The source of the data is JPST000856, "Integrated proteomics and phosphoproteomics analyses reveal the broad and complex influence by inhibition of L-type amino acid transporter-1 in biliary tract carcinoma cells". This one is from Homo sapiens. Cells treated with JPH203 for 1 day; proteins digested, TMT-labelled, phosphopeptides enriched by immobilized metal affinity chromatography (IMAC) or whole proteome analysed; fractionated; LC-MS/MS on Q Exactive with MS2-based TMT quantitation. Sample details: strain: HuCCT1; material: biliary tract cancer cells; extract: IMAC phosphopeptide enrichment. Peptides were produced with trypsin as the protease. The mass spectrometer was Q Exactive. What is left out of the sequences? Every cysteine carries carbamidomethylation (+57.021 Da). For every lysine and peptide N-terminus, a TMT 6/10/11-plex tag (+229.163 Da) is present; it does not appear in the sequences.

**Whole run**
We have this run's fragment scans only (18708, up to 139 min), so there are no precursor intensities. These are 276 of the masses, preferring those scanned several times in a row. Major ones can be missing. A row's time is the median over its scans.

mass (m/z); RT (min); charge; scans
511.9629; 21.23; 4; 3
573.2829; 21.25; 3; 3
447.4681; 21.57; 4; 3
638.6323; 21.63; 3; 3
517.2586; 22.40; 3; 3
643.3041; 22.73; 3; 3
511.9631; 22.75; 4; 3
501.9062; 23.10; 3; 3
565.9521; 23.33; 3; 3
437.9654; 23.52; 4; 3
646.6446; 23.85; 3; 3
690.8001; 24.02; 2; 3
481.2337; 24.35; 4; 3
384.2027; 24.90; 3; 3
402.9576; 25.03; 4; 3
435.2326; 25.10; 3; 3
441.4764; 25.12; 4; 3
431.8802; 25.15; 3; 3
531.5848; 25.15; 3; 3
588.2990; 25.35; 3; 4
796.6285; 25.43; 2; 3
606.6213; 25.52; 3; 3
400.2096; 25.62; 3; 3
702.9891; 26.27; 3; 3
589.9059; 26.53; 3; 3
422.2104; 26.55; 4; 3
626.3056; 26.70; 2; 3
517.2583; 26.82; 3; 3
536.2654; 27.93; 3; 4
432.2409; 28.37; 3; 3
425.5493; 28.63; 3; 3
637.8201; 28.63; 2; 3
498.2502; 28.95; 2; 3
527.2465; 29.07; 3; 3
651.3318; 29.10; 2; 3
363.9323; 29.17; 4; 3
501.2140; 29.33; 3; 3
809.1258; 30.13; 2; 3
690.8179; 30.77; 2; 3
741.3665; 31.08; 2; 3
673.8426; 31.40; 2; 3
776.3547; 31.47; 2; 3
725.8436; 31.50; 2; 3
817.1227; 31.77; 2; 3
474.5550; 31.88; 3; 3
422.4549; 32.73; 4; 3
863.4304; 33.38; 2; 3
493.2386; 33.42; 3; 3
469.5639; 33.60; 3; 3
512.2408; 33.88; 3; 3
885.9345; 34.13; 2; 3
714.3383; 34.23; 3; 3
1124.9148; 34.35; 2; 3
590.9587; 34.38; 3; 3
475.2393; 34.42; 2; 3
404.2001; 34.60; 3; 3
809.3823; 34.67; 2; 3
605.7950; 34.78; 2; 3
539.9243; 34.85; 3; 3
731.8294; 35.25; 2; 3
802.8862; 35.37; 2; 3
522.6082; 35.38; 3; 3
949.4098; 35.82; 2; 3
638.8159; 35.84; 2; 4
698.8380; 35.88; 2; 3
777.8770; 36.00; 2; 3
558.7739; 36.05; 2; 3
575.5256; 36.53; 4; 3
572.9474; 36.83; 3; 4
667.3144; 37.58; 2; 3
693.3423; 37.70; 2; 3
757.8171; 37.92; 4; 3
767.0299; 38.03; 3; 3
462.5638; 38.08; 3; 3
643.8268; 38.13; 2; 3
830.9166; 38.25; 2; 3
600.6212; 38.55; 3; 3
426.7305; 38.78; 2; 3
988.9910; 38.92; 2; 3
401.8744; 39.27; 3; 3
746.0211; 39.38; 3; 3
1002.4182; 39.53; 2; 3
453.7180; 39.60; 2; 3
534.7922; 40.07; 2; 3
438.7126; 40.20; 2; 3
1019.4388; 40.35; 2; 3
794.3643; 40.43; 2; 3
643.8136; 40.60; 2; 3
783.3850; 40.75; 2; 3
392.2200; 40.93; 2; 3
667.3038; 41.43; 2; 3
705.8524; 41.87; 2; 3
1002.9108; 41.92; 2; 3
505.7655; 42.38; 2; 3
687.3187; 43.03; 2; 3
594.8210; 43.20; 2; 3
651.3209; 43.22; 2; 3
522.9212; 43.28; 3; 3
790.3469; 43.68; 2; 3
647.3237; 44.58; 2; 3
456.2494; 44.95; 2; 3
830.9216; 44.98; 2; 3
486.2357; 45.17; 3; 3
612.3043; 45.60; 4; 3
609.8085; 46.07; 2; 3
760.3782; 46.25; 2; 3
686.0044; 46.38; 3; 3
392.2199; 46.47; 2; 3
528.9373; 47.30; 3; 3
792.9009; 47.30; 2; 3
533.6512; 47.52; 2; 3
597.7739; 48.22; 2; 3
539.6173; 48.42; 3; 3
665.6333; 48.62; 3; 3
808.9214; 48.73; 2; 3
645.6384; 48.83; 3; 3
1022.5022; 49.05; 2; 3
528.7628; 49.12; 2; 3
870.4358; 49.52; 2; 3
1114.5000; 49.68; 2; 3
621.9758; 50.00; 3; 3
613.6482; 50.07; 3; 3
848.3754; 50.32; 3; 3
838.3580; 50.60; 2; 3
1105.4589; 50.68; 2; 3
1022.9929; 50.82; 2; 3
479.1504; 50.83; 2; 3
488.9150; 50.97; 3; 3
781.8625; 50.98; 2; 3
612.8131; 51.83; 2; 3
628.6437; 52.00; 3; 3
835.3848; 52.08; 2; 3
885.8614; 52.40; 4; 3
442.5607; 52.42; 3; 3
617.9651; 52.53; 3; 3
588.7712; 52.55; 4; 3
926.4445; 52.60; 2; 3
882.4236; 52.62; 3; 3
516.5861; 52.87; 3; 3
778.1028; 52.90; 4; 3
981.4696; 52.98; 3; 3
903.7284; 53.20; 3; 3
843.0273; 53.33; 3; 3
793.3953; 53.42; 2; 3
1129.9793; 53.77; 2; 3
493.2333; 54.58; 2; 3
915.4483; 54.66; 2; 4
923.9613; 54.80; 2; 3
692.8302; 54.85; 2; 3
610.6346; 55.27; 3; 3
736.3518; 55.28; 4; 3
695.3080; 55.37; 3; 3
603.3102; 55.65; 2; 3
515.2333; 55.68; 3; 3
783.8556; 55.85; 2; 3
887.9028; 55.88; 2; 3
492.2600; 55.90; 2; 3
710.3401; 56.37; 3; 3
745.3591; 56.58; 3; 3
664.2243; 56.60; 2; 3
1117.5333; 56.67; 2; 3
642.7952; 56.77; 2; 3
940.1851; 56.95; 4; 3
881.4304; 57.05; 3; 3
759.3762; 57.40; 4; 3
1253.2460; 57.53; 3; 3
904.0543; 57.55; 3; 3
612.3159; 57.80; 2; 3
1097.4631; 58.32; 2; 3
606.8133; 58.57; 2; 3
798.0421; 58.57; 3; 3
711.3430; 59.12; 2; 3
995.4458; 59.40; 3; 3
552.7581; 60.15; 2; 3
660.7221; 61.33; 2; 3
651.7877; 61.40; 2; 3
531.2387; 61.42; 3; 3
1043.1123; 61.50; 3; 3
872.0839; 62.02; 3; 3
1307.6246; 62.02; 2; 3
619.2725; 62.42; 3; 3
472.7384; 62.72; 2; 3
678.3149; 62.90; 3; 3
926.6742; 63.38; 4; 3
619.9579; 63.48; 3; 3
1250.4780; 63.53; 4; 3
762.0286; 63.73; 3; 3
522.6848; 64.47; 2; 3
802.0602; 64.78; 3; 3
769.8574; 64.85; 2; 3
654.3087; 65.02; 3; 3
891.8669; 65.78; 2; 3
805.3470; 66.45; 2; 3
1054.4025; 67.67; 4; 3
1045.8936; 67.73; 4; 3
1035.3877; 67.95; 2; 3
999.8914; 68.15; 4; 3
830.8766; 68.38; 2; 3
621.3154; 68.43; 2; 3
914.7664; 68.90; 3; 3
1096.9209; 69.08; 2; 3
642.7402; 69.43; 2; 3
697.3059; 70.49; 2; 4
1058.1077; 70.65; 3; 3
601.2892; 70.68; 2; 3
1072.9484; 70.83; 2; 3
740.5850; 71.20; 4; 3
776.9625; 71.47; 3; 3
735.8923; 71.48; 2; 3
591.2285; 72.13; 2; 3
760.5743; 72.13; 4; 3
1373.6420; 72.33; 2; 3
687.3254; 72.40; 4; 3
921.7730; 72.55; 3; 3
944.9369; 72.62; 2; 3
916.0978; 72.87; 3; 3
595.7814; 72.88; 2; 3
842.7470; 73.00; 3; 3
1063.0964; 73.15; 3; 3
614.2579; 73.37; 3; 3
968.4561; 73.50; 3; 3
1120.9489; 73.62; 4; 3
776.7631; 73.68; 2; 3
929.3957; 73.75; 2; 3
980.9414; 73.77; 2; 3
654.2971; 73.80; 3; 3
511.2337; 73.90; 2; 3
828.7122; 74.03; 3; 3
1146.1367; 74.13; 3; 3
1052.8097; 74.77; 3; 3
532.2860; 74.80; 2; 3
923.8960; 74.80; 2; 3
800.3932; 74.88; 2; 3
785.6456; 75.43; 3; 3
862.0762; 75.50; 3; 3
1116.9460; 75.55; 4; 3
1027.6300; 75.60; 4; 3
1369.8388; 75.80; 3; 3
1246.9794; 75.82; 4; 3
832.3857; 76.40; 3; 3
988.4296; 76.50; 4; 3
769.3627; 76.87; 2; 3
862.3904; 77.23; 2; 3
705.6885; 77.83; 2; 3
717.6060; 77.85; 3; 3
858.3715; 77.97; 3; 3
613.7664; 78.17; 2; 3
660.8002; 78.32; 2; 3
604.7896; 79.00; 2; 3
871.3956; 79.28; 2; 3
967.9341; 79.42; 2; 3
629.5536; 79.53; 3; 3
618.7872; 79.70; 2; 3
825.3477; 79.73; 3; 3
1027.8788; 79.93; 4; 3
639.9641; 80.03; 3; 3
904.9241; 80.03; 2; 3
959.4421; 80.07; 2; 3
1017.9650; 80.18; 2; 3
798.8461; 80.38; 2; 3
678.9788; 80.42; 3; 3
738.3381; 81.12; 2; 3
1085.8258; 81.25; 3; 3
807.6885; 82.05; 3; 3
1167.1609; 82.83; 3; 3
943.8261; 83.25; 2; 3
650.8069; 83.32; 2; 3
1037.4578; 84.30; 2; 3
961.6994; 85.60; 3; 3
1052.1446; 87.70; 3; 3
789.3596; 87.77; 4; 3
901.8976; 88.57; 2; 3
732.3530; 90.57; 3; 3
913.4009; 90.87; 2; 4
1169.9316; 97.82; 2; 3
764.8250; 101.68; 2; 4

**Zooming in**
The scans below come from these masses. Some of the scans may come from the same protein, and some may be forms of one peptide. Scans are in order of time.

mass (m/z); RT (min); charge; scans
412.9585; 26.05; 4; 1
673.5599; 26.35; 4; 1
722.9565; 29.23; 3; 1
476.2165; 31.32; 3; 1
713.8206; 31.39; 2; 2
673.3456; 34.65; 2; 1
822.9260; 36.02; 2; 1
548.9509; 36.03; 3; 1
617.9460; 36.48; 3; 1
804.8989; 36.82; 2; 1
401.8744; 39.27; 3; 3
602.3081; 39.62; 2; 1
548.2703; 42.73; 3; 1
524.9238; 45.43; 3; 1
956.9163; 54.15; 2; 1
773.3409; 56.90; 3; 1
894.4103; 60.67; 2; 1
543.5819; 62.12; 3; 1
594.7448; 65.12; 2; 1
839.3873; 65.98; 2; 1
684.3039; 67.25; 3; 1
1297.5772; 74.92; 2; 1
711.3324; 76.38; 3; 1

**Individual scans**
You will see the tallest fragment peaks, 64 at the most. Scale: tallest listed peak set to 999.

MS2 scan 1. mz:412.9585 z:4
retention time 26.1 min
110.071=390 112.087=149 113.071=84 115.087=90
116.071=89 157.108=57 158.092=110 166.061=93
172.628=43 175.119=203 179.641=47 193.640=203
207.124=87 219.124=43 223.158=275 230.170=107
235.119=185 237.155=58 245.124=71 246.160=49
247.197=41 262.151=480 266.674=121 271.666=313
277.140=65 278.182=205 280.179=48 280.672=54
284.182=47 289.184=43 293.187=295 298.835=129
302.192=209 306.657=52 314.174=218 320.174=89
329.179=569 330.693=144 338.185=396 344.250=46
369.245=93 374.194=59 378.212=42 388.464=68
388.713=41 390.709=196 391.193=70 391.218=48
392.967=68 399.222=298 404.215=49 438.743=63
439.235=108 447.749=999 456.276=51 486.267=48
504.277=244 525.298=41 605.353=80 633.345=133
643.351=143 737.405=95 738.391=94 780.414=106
Candidates:
* RSS[Phospho]DPHRLESR, 0.85
* RS[Phospho]SDPHRLESR, 0.15
Source protein: Zinc finger protein 318 (ZNF318, Q5VUA4)
Identified fragments under the best match:
- 110.071: H immonium
- 112.087: R-NH3 immonium
- 157.108: y1-H2O
- 158.092: y1-NH3
- 175.119: y1
- 193.640: b1++
- 207.124: PH-CO internal
- 230.170: cleaved tag
- 235.119: PH internal
- 237.155: b2++
- 245.124: y2-NH3
- 262.151: y2
- 271.666: b3-H3PO4++
- 298.835: y7+++
- 329.179: b4-H3PO4++
- 330.693: y5++
- 388.464: prec-H3PO4++++
- 388.713: prec-H3PO4++++ isotope
- 390.709: y6-NH3++
- 391.193: y3
- 391.218: PHR internal
- 399.222: y6++
- 438.743: y7-H2O++
- 439.235: y7-NH3++
- 447.749: y7++
- 456.276: b2-NH3
- 486.267: y4-H2O
- 504.277: y4
- 633.345: PHRLE internal
- 643.351: y5-NH3
- 780.414: y6-NH3

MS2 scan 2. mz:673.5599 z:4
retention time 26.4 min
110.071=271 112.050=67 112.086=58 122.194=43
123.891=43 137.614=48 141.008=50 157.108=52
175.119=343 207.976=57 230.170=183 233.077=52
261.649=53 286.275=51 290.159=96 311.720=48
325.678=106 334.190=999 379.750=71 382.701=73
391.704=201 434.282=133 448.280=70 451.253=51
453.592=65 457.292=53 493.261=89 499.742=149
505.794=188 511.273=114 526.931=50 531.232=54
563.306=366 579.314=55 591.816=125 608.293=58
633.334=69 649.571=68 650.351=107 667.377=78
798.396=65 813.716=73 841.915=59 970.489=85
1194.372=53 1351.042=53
Candidates: unassigned

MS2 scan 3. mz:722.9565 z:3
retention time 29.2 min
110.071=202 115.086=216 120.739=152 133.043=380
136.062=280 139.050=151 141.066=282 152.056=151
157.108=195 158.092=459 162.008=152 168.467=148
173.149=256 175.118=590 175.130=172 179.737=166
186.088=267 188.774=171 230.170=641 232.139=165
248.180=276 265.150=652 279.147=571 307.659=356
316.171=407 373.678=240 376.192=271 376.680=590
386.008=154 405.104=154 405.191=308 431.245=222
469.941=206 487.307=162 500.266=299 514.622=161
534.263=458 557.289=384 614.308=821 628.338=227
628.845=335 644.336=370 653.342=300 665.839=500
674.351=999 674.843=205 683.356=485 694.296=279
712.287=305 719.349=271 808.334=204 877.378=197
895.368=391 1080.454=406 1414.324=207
Candidates:
* SGGS[Phospho]GGCSGAGGASNCGTGSGR, 0.98
Source protein: Signal peptidase complex subunit 2 (SPCS2, Q15005)
Identified fragments:
- 133.043: C(cam) immonium
- 157.108: y1-H2O
- 158.092: y1-NH3
- 175.118: y1
- 186.088: GAG internal
- 230.170: cleaved tag
- 232.139: y2
- 376.192: y4
- 431.245: b3
- 500.266: b4-H3PO4
- 534.263: y6
- 557.289: b5-H3PO4
- 614.308: b6-H3PO4
- 694.296: y7
- 712.287: b6
- 808.334: y8
- 895.368: y9
- 1080.454: y12

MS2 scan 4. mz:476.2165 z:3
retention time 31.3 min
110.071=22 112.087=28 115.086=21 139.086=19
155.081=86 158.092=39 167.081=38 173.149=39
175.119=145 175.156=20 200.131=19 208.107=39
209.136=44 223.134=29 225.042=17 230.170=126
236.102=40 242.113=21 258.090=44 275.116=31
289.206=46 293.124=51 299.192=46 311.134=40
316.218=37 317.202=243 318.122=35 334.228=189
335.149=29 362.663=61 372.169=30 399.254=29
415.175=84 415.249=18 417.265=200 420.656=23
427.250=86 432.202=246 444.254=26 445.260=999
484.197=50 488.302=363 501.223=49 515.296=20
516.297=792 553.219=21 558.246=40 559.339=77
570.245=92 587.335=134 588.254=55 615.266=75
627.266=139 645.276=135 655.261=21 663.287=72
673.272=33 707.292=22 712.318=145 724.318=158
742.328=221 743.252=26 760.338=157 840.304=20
Candidates:
* SQAAPGSS[Phospho]PCR, 0.95
Source protein: Actin filament-associated protein 1 (AFAP1, Q8N556)
Identified fragments:
- 112.087: R-NH3 immonium
- 155.081: PG internal
- 158.092: y1-NH3
- 175.119: y1
- 230.170: cleaved tag
- 242.113: PGS internal
- 258.090: PC internal
- 289.206: a1
- 317.202: b1
- 318.122: y2-NH3
- 335.149: y2
- 415.175: y3-NH3
- 417.265: a2
- 420.656: y7++
- 427.250: b2-H2O
- 432.202: y3
- 445.260: b2
- 488.302: a3
- 501.223: y4-H3PO4
- 516.297: b3
- 559.339: a4
- 587.335: b4
- 588.254: y5-H3PO4
- 645.276: y6-H3PO4
- 742.328: y7-H3PO4
- 743.252: y6
- 840.304: y7

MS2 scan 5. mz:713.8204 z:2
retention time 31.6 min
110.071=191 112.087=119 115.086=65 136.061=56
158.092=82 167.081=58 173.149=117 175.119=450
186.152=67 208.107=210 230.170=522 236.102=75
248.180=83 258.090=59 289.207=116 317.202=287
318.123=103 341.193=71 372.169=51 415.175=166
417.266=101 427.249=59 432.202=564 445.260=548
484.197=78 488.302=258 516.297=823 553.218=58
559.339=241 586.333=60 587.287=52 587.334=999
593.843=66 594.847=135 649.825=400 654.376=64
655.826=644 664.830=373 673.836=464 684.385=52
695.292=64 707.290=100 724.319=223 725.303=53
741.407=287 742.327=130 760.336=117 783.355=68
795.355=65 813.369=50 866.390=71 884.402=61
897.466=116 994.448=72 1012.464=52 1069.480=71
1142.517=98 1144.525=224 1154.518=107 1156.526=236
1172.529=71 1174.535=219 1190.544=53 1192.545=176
Same neutral mass as scan 4, in a different charge state and at about the same time. The peaks in common include scan 4's b1, b2, b3, b4, y1 and y3.
Candidates:
* SQAAPGSS[Phospho]PCR, 0.90
* SQAAPGS[Phospho]SPCR, 0.10
Source protein: Actin filament-associated protein 1 (AFAP1, Q8N556)
Identified fragments under the best match:
- 112.087: R-NH3 immonium
- 158.092: y1-NH3
- 175.119: y1
- 230.170: cleaved tag
- 258.090: PC internal
- 289.207: a1
- 317.202: b1
- 318.123: y2-NH3
- 415.175: y3-NH3
- 417.266: a2
- 427.249: b2-H2O
- 432.202: y3
- 445.260: b2
- 488.302: a3
- 516.297: b3
- 559.339: a4
- 587.334: b4
- 664.830: prec-H3PO4++
- 684.385: b5
- 741.407: b6
- 742.327: y7-H3PO4
- 813.369: y8-H3PO4
- 884.402: y9-H3PO4
- 897.466: b8-H3PO4
- 1012.464: y10-H3PO4

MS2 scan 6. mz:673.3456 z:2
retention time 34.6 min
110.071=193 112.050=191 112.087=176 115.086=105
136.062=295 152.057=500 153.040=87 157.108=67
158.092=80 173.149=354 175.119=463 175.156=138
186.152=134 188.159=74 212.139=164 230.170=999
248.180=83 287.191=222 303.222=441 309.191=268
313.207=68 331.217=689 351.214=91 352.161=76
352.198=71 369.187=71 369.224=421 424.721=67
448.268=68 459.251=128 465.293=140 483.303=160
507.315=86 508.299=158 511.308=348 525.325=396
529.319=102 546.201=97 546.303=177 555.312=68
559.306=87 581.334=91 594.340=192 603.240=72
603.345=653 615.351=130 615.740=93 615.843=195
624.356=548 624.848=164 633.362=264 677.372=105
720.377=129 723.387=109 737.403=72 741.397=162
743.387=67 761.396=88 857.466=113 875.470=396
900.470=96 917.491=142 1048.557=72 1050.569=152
Candidates:
* TPT[Phospho]PDRPPR, 0.99
Source protein: DNA damage-inducible transcript 4 protein (DDIT4, Q9NX09)
Identified fragments:
- 112.087: R-NH3 immonium
- 157.108: y1-H2O
- 158.092: y1-NH3
- 175.119: y1
- 230.170: cleaved tag
- 303.222: a1
- 331.217: b1
- 351.214: y3-H2O
- 352.198: y3-NH3
- 369.187: PDR internal
- 369.224: y3
- 459.251: y8-H3PO4++
- 507.315: y4-H2O
- 508.299: y4-NH3
- 511.308: b3-H3PO4
- 525.325: y4
- 624.356: prec-H3PO4++
- 720.377: y6-NH3
- 723.387: b5-H3PO4
- 737.403: y6
- 917.491: y8-H3PO4

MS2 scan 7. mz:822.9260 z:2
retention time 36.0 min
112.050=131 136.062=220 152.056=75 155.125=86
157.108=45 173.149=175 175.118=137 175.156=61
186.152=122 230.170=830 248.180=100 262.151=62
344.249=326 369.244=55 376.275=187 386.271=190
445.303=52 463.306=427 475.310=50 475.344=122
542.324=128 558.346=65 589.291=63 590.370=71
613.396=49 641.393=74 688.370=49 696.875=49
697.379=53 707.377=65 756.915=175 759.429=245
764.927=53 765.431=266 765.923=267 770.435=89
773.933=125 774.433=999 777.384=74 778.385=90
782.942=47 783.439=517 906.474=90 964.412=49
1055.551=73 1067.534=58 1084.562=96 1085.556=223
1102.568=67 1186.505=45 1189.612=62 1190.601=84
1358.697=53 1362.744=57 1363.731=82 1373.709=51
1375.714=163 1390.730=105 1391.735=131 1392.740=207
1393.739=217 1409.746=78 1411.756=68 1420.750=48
Candidates:
* RSS[Phospho]VAQEDSK, 0.60
* RS[Phospho]SVAQEDSK, 0.30
Source protein: Pleckstrin homology domain-containing family G member 3 (PLEKHG3, A1L390)
Identified fragments under the best match:
- 230.170: cleaved tag
- 376.275: y1
- 386.271: b1
- 445.303: a2
- 463.306: y2
- 542.324: b3-H3PO4
- 641.393: b4-H3PO4
- 707.377: y4
- 773.933: prec-H3PO4++
- 906.474: y6
- 1084.562: b8-H3PO4

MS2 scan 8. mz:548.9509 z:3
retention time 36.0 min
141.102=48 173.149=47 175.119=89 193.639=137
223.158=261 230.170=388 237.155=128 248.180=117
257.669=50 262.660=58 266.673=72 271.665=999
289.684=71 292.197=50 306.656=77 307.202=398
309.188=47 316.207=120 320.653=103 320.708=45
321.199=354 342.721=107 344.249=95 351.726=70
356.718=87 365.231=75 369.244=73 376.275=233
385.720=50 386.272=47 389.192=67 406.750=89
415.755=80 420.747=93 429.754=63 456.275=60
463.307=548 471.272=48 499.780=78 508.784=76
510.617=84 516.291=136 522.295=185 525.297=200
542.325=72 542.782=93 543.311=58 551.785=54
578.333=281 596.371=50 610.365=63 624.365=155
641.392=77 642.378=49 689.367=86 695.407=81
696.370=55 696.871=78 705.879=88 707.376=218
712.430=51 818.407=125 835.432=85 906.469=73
Candidates:
* RSS[Phospho]VAQEDSK, 0.98
Source protein: Pleckstrin homology domain-containing family G member 3 (PLEKHG3, A1L390)
Identified fragments:
- 193.639: b1++
- 230.170: cleaved tag
- 237.155: b2++
- 271.665: b3-H3PO4++
- 320.653: b3++
- 321.199: b4-H3PO4++
- 356.718: b5-H3PO4++
- 376.275: y1
- 386.272: b1
- 420.747: b6-H3PO4++
- 456.275: b2-NH3
- 463.307: y2
- 516.291: prec-H3PO4+++
- 542.325: b3-H3PO4
- 542.782: b8-H3PO4++
- 578.333: y3
- 641.392: b4-H3PO4
- 689.367: y4-H2O
- 707.376: y4
- 712.430: b5-H3PO4
- 818.407: y5-NH3
- 835.432: y5
- 906.469: y6

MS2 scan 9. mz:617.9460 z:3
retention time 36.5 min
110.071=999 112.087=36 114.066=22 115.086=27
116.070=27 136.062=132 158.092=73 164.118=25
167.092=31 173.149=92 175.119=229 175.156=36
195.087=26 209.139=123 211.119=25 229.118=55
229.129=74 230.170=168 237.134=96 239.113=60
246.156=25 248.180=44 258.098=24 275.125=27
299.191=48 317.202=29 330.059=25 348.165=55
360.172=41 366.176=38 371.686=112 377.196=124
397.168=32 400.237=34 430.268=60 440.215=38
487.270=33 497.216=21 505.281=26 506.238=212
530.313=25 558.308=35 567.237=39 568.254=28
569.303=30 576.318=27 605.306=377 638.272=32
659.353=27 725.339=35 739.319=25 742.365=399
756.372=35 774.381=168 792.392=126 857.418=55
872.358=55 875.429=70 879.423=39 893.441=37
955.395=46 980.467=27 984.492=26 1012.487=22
Candidates:
* S[Phospho]TSATDTHHVEMAR, 0.70
* ST[Phospho]SATDTHHVEMAR, 0.15
* STSAT[Phospho]DTHHVEMAR, 0.05
Source protein: Branched-chain alpha-ketoacid dehydrogenase kinase (BCKDK, O14874)
Identified fragments under the best match:
- 110.071: H immonium
- 112.087: R-NH3 immonium
- 158.092: y1-NH3
- 175.119: y1
- 209.139: HV-CO internal
- 211.119: TH-CO internal
- 229.118: VE internal
- 229.129: y2-NH3
- 230.170: cleaved tag
- 237.134: HV internal
- 239.113: TH internal
- 246.156: y2
- 275.125: HH internal
- 348.165: HVE-H2O internal
- 360.172: y3-NH3
- 366.176: HVE internal
- 371.686: y6++
- 377.196: y3
- 397.168: b1
- 400.237: b2-H3PO4
- 440.215: y7++
- 487.270: b3-H3PO4
- 497.216: HVEM internal
- 506.238: y4
- 558.308: b4-H3PO4
- 567.237: b3-H2O
- 605.306: y5
- 638.272: b4-H2O
- 659.353: b5-H3PO4
- 725.339: y6-NH3
- 739.319: b5-H2O
- 742.365: y6
- 774.381: b6-H3PO4
- 872.358: b6
- 875.429: b7-H3PO4
- 879.423: y7
- 955.395: b7-H2O
- 980.467: y8
- 1012.487: b8-H3PO4

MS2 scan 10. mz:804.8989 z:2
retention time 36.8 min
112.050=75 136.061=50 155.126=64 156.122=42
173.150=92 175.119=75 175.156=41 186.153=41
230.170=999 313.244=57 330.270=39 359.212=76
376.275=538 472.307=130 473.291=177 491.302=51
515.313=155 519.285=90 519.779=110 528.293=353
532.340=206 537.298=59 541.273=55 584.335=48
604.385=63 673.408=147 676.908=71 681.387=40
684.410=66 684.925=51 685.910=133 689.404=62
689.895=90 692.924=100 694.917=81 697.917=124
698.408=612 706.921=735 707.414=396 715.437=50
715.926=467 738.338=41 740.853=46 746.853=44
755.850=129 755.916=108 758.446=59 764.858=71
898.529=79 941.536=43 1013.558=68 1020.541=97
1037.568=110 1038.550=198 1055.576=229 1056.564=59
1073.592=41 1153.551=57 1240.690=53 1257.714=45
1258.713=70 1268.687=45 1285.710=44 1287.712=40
Candidates:
* ERS[Phospho]RS[Phospho]IDK, 0.99
Source protein: Arginine/serine-rich protein PNISR (PNISR, Q8TF01)
Identified fragments:
- 230.170: cleaved tag
- 359.212: b1
- 376.275: y1
- 473.291: y2-H2O
- 491.302: y2
- 515.313: b2
- 584.335: b3-H3PO4
- 604.385: y3
- 673.408: y4-H3PO4
- 755.916: prec-H3PO4++

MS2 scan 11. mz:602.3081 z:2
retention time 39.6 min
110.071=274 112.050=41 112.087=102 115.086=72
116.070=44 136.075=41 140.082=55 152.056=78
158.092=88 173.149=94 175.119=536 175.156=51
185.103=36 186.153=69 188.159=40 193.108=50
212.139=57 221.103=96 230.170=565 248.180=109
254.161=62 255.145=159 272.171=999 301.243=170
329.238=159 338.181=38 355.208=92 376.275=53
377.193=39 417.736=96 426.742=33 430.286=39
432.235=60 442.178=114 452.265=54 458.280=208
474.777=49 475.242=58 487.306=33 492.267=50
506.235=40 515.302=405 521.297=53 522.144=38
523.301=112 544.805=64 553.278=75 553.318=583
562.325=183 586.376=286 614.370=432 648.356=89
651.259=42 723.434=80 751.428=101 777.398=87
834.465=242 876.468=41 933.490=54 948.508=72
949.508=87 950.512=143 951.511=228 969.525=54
Candidates:
* VEGVHT[Phospho]PR, 0.99
Source protein: Phosphofurin acidic cluster sorting protein 1 (PACS1, Q6VY07)
Identified fragments:
- 110.071: H immonium
- 112.087: R-NH3 immonium
- 158.092: y1-NH3
- 175.119: y1
- 230.170: cleaved tag
- 254.161: y2-H2O
- 255.145: y2-NH3
- 272.171: y2
- 301.243: a1
- 329.238: b1
- 355.208: y3-H3PO4
- 417.736: b6-H3PO4++
- 430.286: a2
- 458.280: b2
- 487.306: a3
- 492.267: y4-H3PO4
- 515.302: b3
- 553.318: prec-H3PO4++
- 586.376: a4
- 614.370: b4
- 648.356: y6-H3PO4
- 723.434: a5
- 751.428: b5
- 777.398: y7-H3PO4
- 834.465: b6-H3PO4

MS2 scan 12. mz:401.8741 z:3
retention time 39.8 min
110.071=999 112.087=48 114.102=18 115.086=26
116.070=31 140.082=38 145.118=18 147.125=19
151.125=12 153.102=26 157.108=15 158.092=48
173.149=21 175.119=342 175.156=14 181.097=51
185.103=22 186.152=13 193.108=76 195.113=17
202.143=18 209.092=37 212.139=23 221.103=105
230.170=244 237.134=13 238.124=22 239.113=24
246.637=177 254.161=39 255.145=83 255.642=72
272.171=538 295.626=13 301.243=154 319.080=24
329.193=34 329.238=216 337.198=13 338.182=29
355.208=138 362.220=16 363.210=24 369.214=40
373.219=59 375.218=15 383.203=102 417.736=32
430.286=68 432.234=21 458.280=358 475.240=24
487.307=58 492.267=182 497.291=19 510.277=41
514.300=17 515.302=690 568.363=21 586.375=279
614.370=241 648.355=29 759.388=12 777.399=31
The same neutral mass as scan 11, in a different charge state and at about the same time. The peaks in common include that scan's b1, b2, b3, b4, y1 and y2.
Candidates:
* VEGVHT[Phospho]PR, 0.99
Source protein: Phosphofurin acidic cluster sorting protein 1 (PACS1, Q6VY07)
Identified fragments:
- 110.071: H immonium
- 112.087: R-NH3 immonium
- 157.108: y1-H2O
- 158.092: y1-NH3
- 175.119: y1
- 230.170: cleaved tag
- 237.134: VH internal
- 246.637: y4-H3PO4++
- 254.161: y2-H2O
- 255.145: y2-NH3
- 272.171: y2
- 295.626: y4++
- 301.243: a1
- 319.080: HT[Phospho] internal
- 329.238: b1
- 355.208: y3-H3PO4
- 369.214: prec-H3PO4+++
- 417.736: b6-H3PO4++
- 430.286: a2
- 458.280: b2
- 487.307: a3
- 492.267: y4-H3PO4
- 497.291: b3-H2O
- 515.302: b3
- 586.375: a4
- 614.370: b4
- 648.355: y6-H3PO4
- 777.399: y7-H3PO4

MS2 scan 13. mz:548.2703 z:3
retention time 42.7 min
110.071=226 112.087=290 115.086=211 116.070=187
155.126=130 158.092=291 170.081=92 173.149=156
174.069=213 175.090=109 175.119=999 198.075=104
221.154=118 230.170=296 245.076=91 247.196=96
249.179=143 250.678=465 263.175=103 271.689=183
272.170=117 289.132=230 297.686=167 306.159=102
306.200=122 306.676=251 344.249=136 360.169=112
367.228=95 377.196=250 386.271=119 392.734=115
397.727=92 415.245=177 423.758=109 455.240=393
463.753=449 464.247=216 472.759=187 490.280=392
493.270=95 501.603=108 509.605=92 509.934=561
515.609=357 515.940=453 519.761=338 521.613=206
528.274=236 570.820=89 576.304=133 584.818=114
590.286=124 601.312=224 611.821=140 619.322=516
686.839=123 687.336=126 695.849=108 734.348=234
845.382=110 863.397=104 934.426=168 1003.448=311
Candidates:
* RRS[Phospho]AEDELAMR, 0.99
Source protein: Exosome complex component RRP4 (EXOSC2, Q13868)
Identified fragments:
- 112.087: R-NH3 immonium
- 158.092: y1-NH3
- 175.119: y1
- 230.170: cleaved tag
- 245.076: ED internal
- 263.175: b2-NH3++
- 271.689: b2++
- 289.132: y2-NH3
- 306.159: y2
- 306.200: b3-H3PO4++
- 360.169: y3-NH3
- 377.196: y3
- 386.271: b1
- 463.753: b6-H3PO4++
- 490.280: y4
- 515.609: prec-H3PO4+++
- 515.940: prec-H3PO4+++ isotope
- 528.274: b7-H3PO4++
- 584.818: b8-H3PO4++
- 601.312: y5-H2O
- 619.322: y5
- 734.348: y6
- 845.382: y7-H2O
- 863.397: y7
- 934.426: y8
- 1003.448: y9-H3PO4

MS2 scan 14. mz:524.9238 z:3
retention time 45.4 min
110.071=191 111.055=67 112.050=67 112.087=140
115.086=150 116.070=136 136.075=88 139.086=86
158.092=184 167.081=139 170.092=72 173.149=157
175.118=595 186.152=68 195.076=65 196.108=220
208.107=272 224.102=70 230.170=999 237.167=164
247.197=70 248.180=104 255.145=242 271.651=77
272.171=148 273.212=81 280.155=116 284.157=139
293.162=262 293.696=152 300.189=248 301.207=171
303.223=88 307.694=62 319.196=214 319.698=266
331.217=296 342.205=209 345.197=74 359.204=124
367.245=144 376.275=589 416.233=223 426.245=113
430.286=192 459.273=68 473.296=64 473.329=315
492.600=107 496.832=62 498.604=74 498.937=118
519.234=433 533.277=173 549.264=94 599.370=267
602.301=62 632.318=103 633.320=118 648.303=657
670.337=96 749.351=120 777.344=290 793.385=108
Candidates:
* TSDDEVGS[Phospho]PK, 0.99
Source protein: Aftiphilin (AFTPH, Q6ULP2)
Identified fragments:
- 230.170: cleaved tag
- 237.167: y2++
- 300.189: y4-H3PO4++
- 303.223: a1
- 331.217: b1
- 376.275: y1
- 473.329: y2
- 533.277: b3
- 599.370: y4-H3PO4
- 648.303: b4
- 749.351: a5
- 777.344: b5

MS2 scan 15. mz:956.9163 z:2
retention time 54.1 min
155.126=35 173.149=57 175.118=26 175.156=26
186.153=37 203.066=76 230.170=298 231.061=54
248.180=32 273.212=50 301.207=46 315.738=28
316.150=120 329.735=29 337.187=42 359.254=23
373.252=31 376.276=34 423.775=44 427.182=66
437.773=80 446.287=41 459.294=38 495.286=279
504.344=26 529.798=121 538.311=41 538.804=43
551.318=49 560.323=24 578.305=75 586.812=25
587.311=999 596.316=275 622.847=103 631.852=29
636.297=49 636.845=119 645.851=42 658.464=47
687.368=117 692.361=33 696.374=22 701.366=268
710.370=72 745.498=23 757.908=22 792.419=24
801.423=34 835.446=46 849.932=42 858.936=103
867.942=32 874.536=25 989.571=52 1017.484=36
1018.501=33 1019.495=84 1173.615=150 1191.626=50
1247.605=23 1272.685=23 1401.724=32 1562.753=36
Candidates:
* AKSEDS[Phospho]DVELS[Phospho]D, 0.99
Source protein: Zinc finger MYM-type protein 4 (ZMYM4, Q5VZL5)
Identified fragments:
- 203.066: y2-H3PO4
- 230.170: cleaved tag
- 273.212: a1
- 301.207: b1
- 316.150: y3-H3PO4
- 529.798: b6-H3PO4++
- 587.311: b7-H3PO4++
- 636.297: b7++
- 636.845: b8-H3PO4++
- 658.464: b2
- 701.366: b9-H3PO4++
- 745.498: b3
- 757.908: b10-H3PO4++
- 874.536: b4
- 989.571: b5
- 1173.615: b7-H3PO4
- 1272.685: b8-H3PO4
- 1401.724: b9-H3PO4

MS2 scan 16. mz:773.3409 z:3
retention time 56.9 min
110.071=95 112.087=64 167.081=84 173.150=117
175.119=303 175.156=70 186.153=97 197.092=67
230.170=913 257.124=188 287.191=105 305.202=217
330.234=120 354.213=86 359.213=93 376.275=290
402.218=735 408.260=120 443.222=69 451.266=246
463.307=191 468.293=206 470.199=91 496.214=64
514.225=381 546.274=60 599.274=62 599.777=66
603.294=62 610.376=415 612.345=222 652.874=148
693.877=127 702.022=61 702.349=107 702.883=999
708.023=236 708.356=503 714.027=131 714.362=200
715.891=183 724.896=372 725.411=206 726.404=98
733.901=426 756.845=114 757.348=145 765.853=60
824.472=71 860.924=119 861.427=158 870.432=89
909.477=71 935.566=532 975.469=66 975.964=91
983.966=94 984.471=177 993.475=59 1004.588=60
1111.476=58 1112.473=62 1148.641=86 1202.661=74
Candidates:
* GN[Deamidated]GS[Phospho]GGSRENS[Phospho]TVDFSK, 0.80
Source protein: Sodium bicarbonate cotransporter 3 (SLC4A7, Q9Y6M7), if the peptide is right
Identified fragments:
- 112.087: R-NH3 immonium
- 230.170: cleaved tag
- 287.191: b1
- 376.275: y1
- 402.218: b2
- 443.222: b8-H3PO4++
- 463.307: y2
- 610.376: y3
- 824.472: y5

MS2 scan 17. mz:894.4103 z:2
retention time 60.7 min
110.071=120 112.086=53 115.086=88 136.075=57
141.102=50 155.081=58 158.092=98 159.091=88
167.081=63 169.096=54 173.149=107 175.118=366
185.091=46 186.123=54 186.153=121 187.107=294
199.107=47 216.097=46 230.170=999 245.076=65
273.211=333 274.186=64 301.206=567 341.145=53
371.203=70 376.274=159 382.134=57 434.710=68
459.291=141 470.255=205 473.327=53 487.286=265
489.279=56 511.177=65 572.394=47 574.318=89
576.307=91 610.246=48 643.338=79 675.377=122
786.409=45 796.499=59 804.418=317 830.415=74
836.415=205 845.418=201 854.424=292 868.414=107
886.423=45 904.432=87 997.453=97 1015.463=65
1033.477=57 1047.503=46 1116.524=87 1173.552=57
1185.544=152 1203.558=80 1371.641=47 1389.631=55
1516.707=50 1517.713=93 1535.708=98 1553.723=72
Candidates:
* AWSS[Phospho]QDEVSTNVR, 0.99
Source protein: Pleckstrin homology domain-containing family G member 3 (PLEKHG3, A1L390)
Identified fragments:
- 112.086: R-NH3 immonium
- 158.092: y1-NH3
- 159.091: W immonium
- 169.096: VS-H2O internal
- 175.118: y1
- 187.107: VS internal
- 216.097: TN internal
- 230.170: cleaved tag
- 245.076: DE internal
- 273.211: a1
- 274.186: y2
- 301.206: b1
- 371.203: y3-NH3
- 459.291: a2
- 487.286: b2
- 489.279: y4
- 574.318: b3
- 576.307: y5
- 643.338: b4-H3PO4
- 675.377: y6
- 786.409: y7-H2O
- 804.418: y7
- 845.418: prec-H3PO4++
- 886.423: b6-H3PO4
- 1015.463: b7-H3PO4
- 1047.503: y9
- 1116.524: y10-H3PO4
- 1203.558: y11-H3PO4
- 1389.631: y12-H3PO4

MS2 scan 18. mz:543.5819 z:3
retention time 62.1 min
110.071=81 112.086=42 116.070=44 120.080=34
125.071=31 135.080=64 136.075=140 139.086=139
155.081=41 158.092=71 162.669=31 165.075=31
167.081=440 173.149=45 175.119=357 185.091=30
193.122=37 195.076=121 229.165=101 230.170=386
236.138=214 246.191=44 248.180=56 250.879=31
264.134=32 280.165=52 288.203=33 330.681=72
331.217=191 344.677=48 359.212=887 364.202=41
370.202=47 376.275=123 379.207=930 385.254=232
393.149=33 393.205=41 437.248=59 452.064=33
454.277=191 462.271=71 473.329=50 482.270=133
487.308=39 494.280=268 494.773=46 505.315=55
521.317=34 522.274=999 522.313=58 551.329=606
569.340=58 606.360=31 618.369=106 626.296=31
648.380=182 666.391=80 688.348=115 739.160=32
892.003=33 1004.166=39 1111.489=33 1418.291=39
Candidates:
* EYPS[Phospho]PPPS[Phospho]PLR, 0.99
Source protein: Protein TANC2 (TANC2, Q9HCD6)
Identified fragments:
- 112.086: R-NH3 immonium
- 136.075: Y immonium
- 158.092: y1-NH3
- 175.119: y1
- 230.170: cleaved tag
- 288.203: y2
- 331.217: a1
- 359.212: b1
- 385.254: y3
- 454.277: y4-H3PO4
- 494.280: a2
- 522.274: b2
- 551.329: y5-H3PO4
- 648.380: y6-H3PO4
- 688.348: b4-H3PO4

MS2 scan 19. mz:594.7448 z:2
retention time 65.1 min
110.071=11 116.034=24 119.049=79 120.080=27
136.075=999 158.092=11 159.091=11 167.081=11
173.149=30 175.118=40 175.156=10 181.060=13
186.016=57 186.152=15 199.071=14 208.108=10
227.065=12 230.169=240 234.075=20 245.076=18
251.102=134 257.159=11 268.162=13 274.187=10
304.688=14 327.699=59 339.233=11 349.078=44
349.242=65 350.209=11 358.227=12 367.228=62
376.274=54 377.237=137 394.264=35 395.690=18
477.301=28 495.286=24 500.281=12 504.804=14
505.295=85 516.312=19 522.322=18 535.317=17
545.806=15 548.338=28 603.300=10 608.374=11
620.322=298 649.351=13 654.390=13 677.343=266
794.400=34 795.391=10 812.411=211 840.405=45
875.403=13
Candidates:
* FQDGYYS[Phospho], 0.99
Source protein: ATP-dependent DNA/RNA helicase DHX36 (DHX36, Q9H2U1)
Identified fragments:
- 120.080: F immonium
- 136.075: Y immonium
- 186.016: y1
- 230.169: cleaved tag
- 251.102: y2-H3PO4
- 349.078: y2
- 349.242: a1
- 377.237: b1
- 477.301: a2
- 505.295: b2
- 603.300: b3-NH3
- 620.322: b3
- 649.351: a4
- 677.343: b4
- 812.411: a5
- 840.405: b5

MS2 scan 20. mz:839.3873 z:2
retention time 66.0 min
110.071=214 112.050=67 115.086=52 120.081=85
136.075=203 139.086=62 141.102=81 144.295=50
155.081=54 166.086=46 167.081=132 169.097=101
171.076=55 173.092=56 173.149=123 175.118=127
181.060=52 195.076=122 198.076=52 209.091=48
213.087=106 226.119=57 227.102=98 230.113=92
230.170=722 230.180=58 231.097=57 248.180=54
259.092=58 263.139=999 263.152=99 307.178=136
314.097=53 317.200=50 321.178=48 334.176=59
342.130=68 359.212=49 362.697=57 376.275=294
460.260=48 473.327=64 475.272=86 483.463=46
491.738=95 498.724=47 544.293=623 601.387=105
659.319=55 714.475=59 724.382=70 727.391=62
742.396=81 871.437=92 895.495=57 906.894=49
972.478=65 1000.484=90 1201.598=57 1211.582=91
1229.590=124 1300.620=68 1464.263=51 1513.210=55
Candidates:
* ETQPWS[Phospho]S[Phospho]PK, 0.90
Source protein: Neurofibromin (NF1, P21359)
Identified fragments:
- 230.170: cleaved tag
- 359.212: b1
- 376.275: y1
- 460.260: b2
- 473.327: y2

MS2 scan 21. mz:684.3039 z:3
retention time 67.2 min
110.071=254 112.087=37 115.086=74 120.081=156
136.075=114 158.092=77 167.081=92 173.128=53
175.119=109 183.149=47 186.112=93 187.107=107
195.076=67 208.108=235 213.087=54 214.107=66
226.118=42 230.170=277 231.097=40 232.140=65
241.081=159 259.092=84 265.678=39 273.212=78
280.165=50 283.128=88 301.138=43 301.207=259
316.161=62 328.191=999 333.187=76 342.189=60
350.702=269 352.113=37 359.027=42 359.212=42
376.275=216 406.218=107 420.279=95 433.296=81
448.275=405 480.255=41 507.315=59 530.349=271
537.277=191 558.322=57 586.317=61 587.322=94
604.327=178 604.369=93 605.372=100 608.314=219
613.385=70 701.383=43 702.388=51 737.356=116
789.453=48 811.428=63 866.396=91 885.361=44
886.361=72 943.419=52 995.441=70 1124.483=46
Candidates:
* AFSS[Phospho]PQEEEEAGFTGR, 0.85
* AFS[Phospho]SPQEEEEAGFTGR, 0.15
Source protein: Elongin-A (ELOA, Q14241)
Identified fragments under the best match:
- 112.087: R-NH3 immonium
- 120.081: F immonium
- 158.092: y1-NH3
- 175.119: y1
- 230.170: cleaved tag
- 232.140: y2
- 273.212: a1
- 301.207: b1
- 316.161: y3-NH3
- 333.187: y3
- 420.279: a2
- 448.275: b2
- 480.255: y4
- 507.315: a3
- 537.277: y5
- 604.327: b4-H3PO4
- 608.314: y6
- 701.383: b5-H3PO4
- 737.356: y7
- 866.396: y8
- 995.441: y9
- 1124.483: y10

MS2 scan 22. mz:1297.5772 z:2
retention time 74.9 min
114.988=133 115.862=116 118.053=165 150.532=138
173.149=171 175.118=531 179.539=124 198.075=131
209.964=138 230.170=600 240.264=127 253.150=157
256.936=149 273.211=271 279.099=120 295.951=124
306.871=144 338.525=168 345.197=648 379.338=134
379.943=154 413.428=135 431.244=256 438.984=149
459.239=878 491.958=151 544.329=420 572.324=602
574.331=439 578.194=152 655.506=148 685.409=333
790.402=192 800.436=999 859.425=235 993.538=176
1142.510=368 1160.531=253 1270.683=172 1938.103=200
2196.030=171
Candidates:
* DNLLDTYSADQGDS[Phospho]SEGGTLAR, 0.45
* DNLLDT[Phospho]YSADQGDSSEGGTLAR, 0.20
* DNLLDTYS[Phospho]ADQGDSSEGGTLAR, 0.15
* DNLLDTY[Phospho]SADQGDSSEGGTLAR, 0.10
Source protein: Sulfhydryl oxidase 2 (QSOX2, Q6ZRP7)
Identified fragments under the best match:
- 175.118: y1
- 230.170: cleaved tag
- 345.197: b1
- 431.244: a2
- 459.239: b2
- 544.329: a3
- 572.324: b3
- 574.331: y6
- 685.409: b4
- 790.402: y8
- 800.436: b5
- 859.425: y9-H3PO4

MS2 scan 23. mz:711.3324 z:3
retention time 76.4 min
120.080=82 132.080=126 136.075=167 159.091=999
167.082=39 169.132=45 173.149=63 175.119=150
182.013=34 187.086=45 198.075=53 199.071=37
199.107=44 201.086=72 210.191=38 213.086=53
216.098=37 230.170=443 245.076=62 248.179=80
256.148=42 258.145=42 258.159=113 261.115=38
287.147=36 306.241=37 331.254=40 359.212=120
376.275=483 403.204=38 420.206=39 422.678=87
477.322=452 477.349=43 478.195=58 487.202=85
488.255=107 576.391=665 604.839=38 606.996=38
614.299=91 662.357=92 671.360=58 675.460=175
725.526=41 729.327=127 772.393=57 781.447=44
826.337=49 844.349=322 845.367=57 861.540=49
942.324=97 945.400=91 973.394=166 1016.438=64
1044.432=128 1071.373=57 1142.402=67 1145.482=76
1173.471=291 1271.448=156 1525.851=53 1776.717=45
Candidates:
* EEGS[Phospho]DDEAEWVVTK, 0.99
Source protein: EH domain-containing protein 2 (EHD2, Q9NZN4)
Identified fragments:
- 159.091: W immonium
- 201.086: EA internal
- 230.170: cleaved tag
- 245.076: DE internal
- 359.212: b1
- 376.275: y1
- 477.322: y2
- 488.255: b2
- 576.391: y3
- 614.299: b4-H3PO4
- 675.460: y4
- 729.327: b5-H3PO4
- 844.349: b6-H3PO4
- 861.540: y5
- 942.324: b6
- 973.394: b7-H3PO4
- 1044.432: b8-H3PO4
- 1071.373: b7
- 1142.402: b8
- 1173.471: b9-H3PO4
- 1271.448: b9

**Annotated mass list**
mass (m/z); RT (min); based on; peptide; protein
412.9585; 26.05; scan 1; RSS[Phospho]DPHRLESR (site uncertain); ZNF318
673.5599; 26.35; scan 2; not assigned; -
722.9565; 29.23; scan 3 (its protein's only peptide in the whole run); SGGS[Phospho]GGCSGAGGASNCGTGSGR; SPCS2 (rests on one peptide)
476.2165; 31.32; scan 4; SQAAPGSS[Phospho]PCR; AFAP1
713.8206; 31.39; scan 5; SQAAPGSS[Phospho]PCR (site uncertain); AFAP1
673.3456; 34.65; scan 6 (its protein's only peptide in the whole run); TPT[Phospho]PDRPPR; DDIT4 (rests on one peptide)
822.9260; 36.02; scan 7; RSS[Phospho]VAQEDSK (site uncertain); PLEKHG3
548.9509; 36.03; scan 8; RSS[Phospho]VAQEDSK; PLEKHG3
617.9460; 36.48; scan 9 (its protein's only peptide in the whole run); S[Phospho]TSATDTHHVEMAR (site uncertain); BCKDK (rests on one peptide)
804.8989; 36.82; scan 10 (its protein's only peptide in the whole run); ERS[Phospho]RS[Phospho]IDK; PNISR (rests on one peptide)
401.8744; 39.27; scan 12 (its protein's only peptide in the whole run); VEGVHT[Phospho]PR; PACS1 (rests on one peptide)
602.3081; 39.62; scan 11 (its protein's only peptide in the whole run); VEGVHT[Phospho]PR; PACS1 (rests on one peptide)
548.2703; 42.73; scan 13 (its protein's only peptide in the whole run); RRS[Phospho]AEDELAMR; EXOSC2 (rests on one peptide)
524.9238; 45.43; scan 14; TSDDEVGS[Phospho]PK; AFTPH
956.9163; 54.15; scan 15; AKSEDS[Phospho]DVELS[Phospho]D; ZMYM4
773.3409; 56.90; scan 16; GN[Deamidated]GS[Phospho]GGSRENS[Phospho]TVDFSK (uncertain); SLC4A7, if the peptide is right
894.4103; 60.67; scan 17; AWSS[Phospho]QDEVSTNVR; PLEKHG3
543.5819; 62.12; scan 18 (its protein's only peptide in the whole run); EYPS[Phospho]PPPS[Phospho]PLR; TANC2 (rests on one peptide)
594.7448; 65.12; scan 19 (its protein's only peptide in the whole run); FQDGYYS[Phospho]; DHX36 (rests on one peptide)
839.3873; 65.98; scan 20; ETQPWS[Phospho]S[Phospho]PK; NF1
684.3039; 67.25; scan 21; AFSS[Phospho]PQEEEEAGFTGR (site uncertain); ELOA
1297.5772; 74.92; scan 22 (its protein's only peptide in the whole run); DNLLDTYSADQGDS[Phospho]SEGGTLAR (site uncertain); QSOX2 (rests on one peptide)
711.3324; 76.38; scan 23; EEGS[Phospho]DDEAEWVVTK; EHD2

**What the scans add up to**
- Scans 7, 8 and 17: 2 peptides of Pleckstrin homology domain-containing family G member 3 (PLEKHG3, A1L390). These scans cover residues 430-442 and 616-625 of its 1219 residues.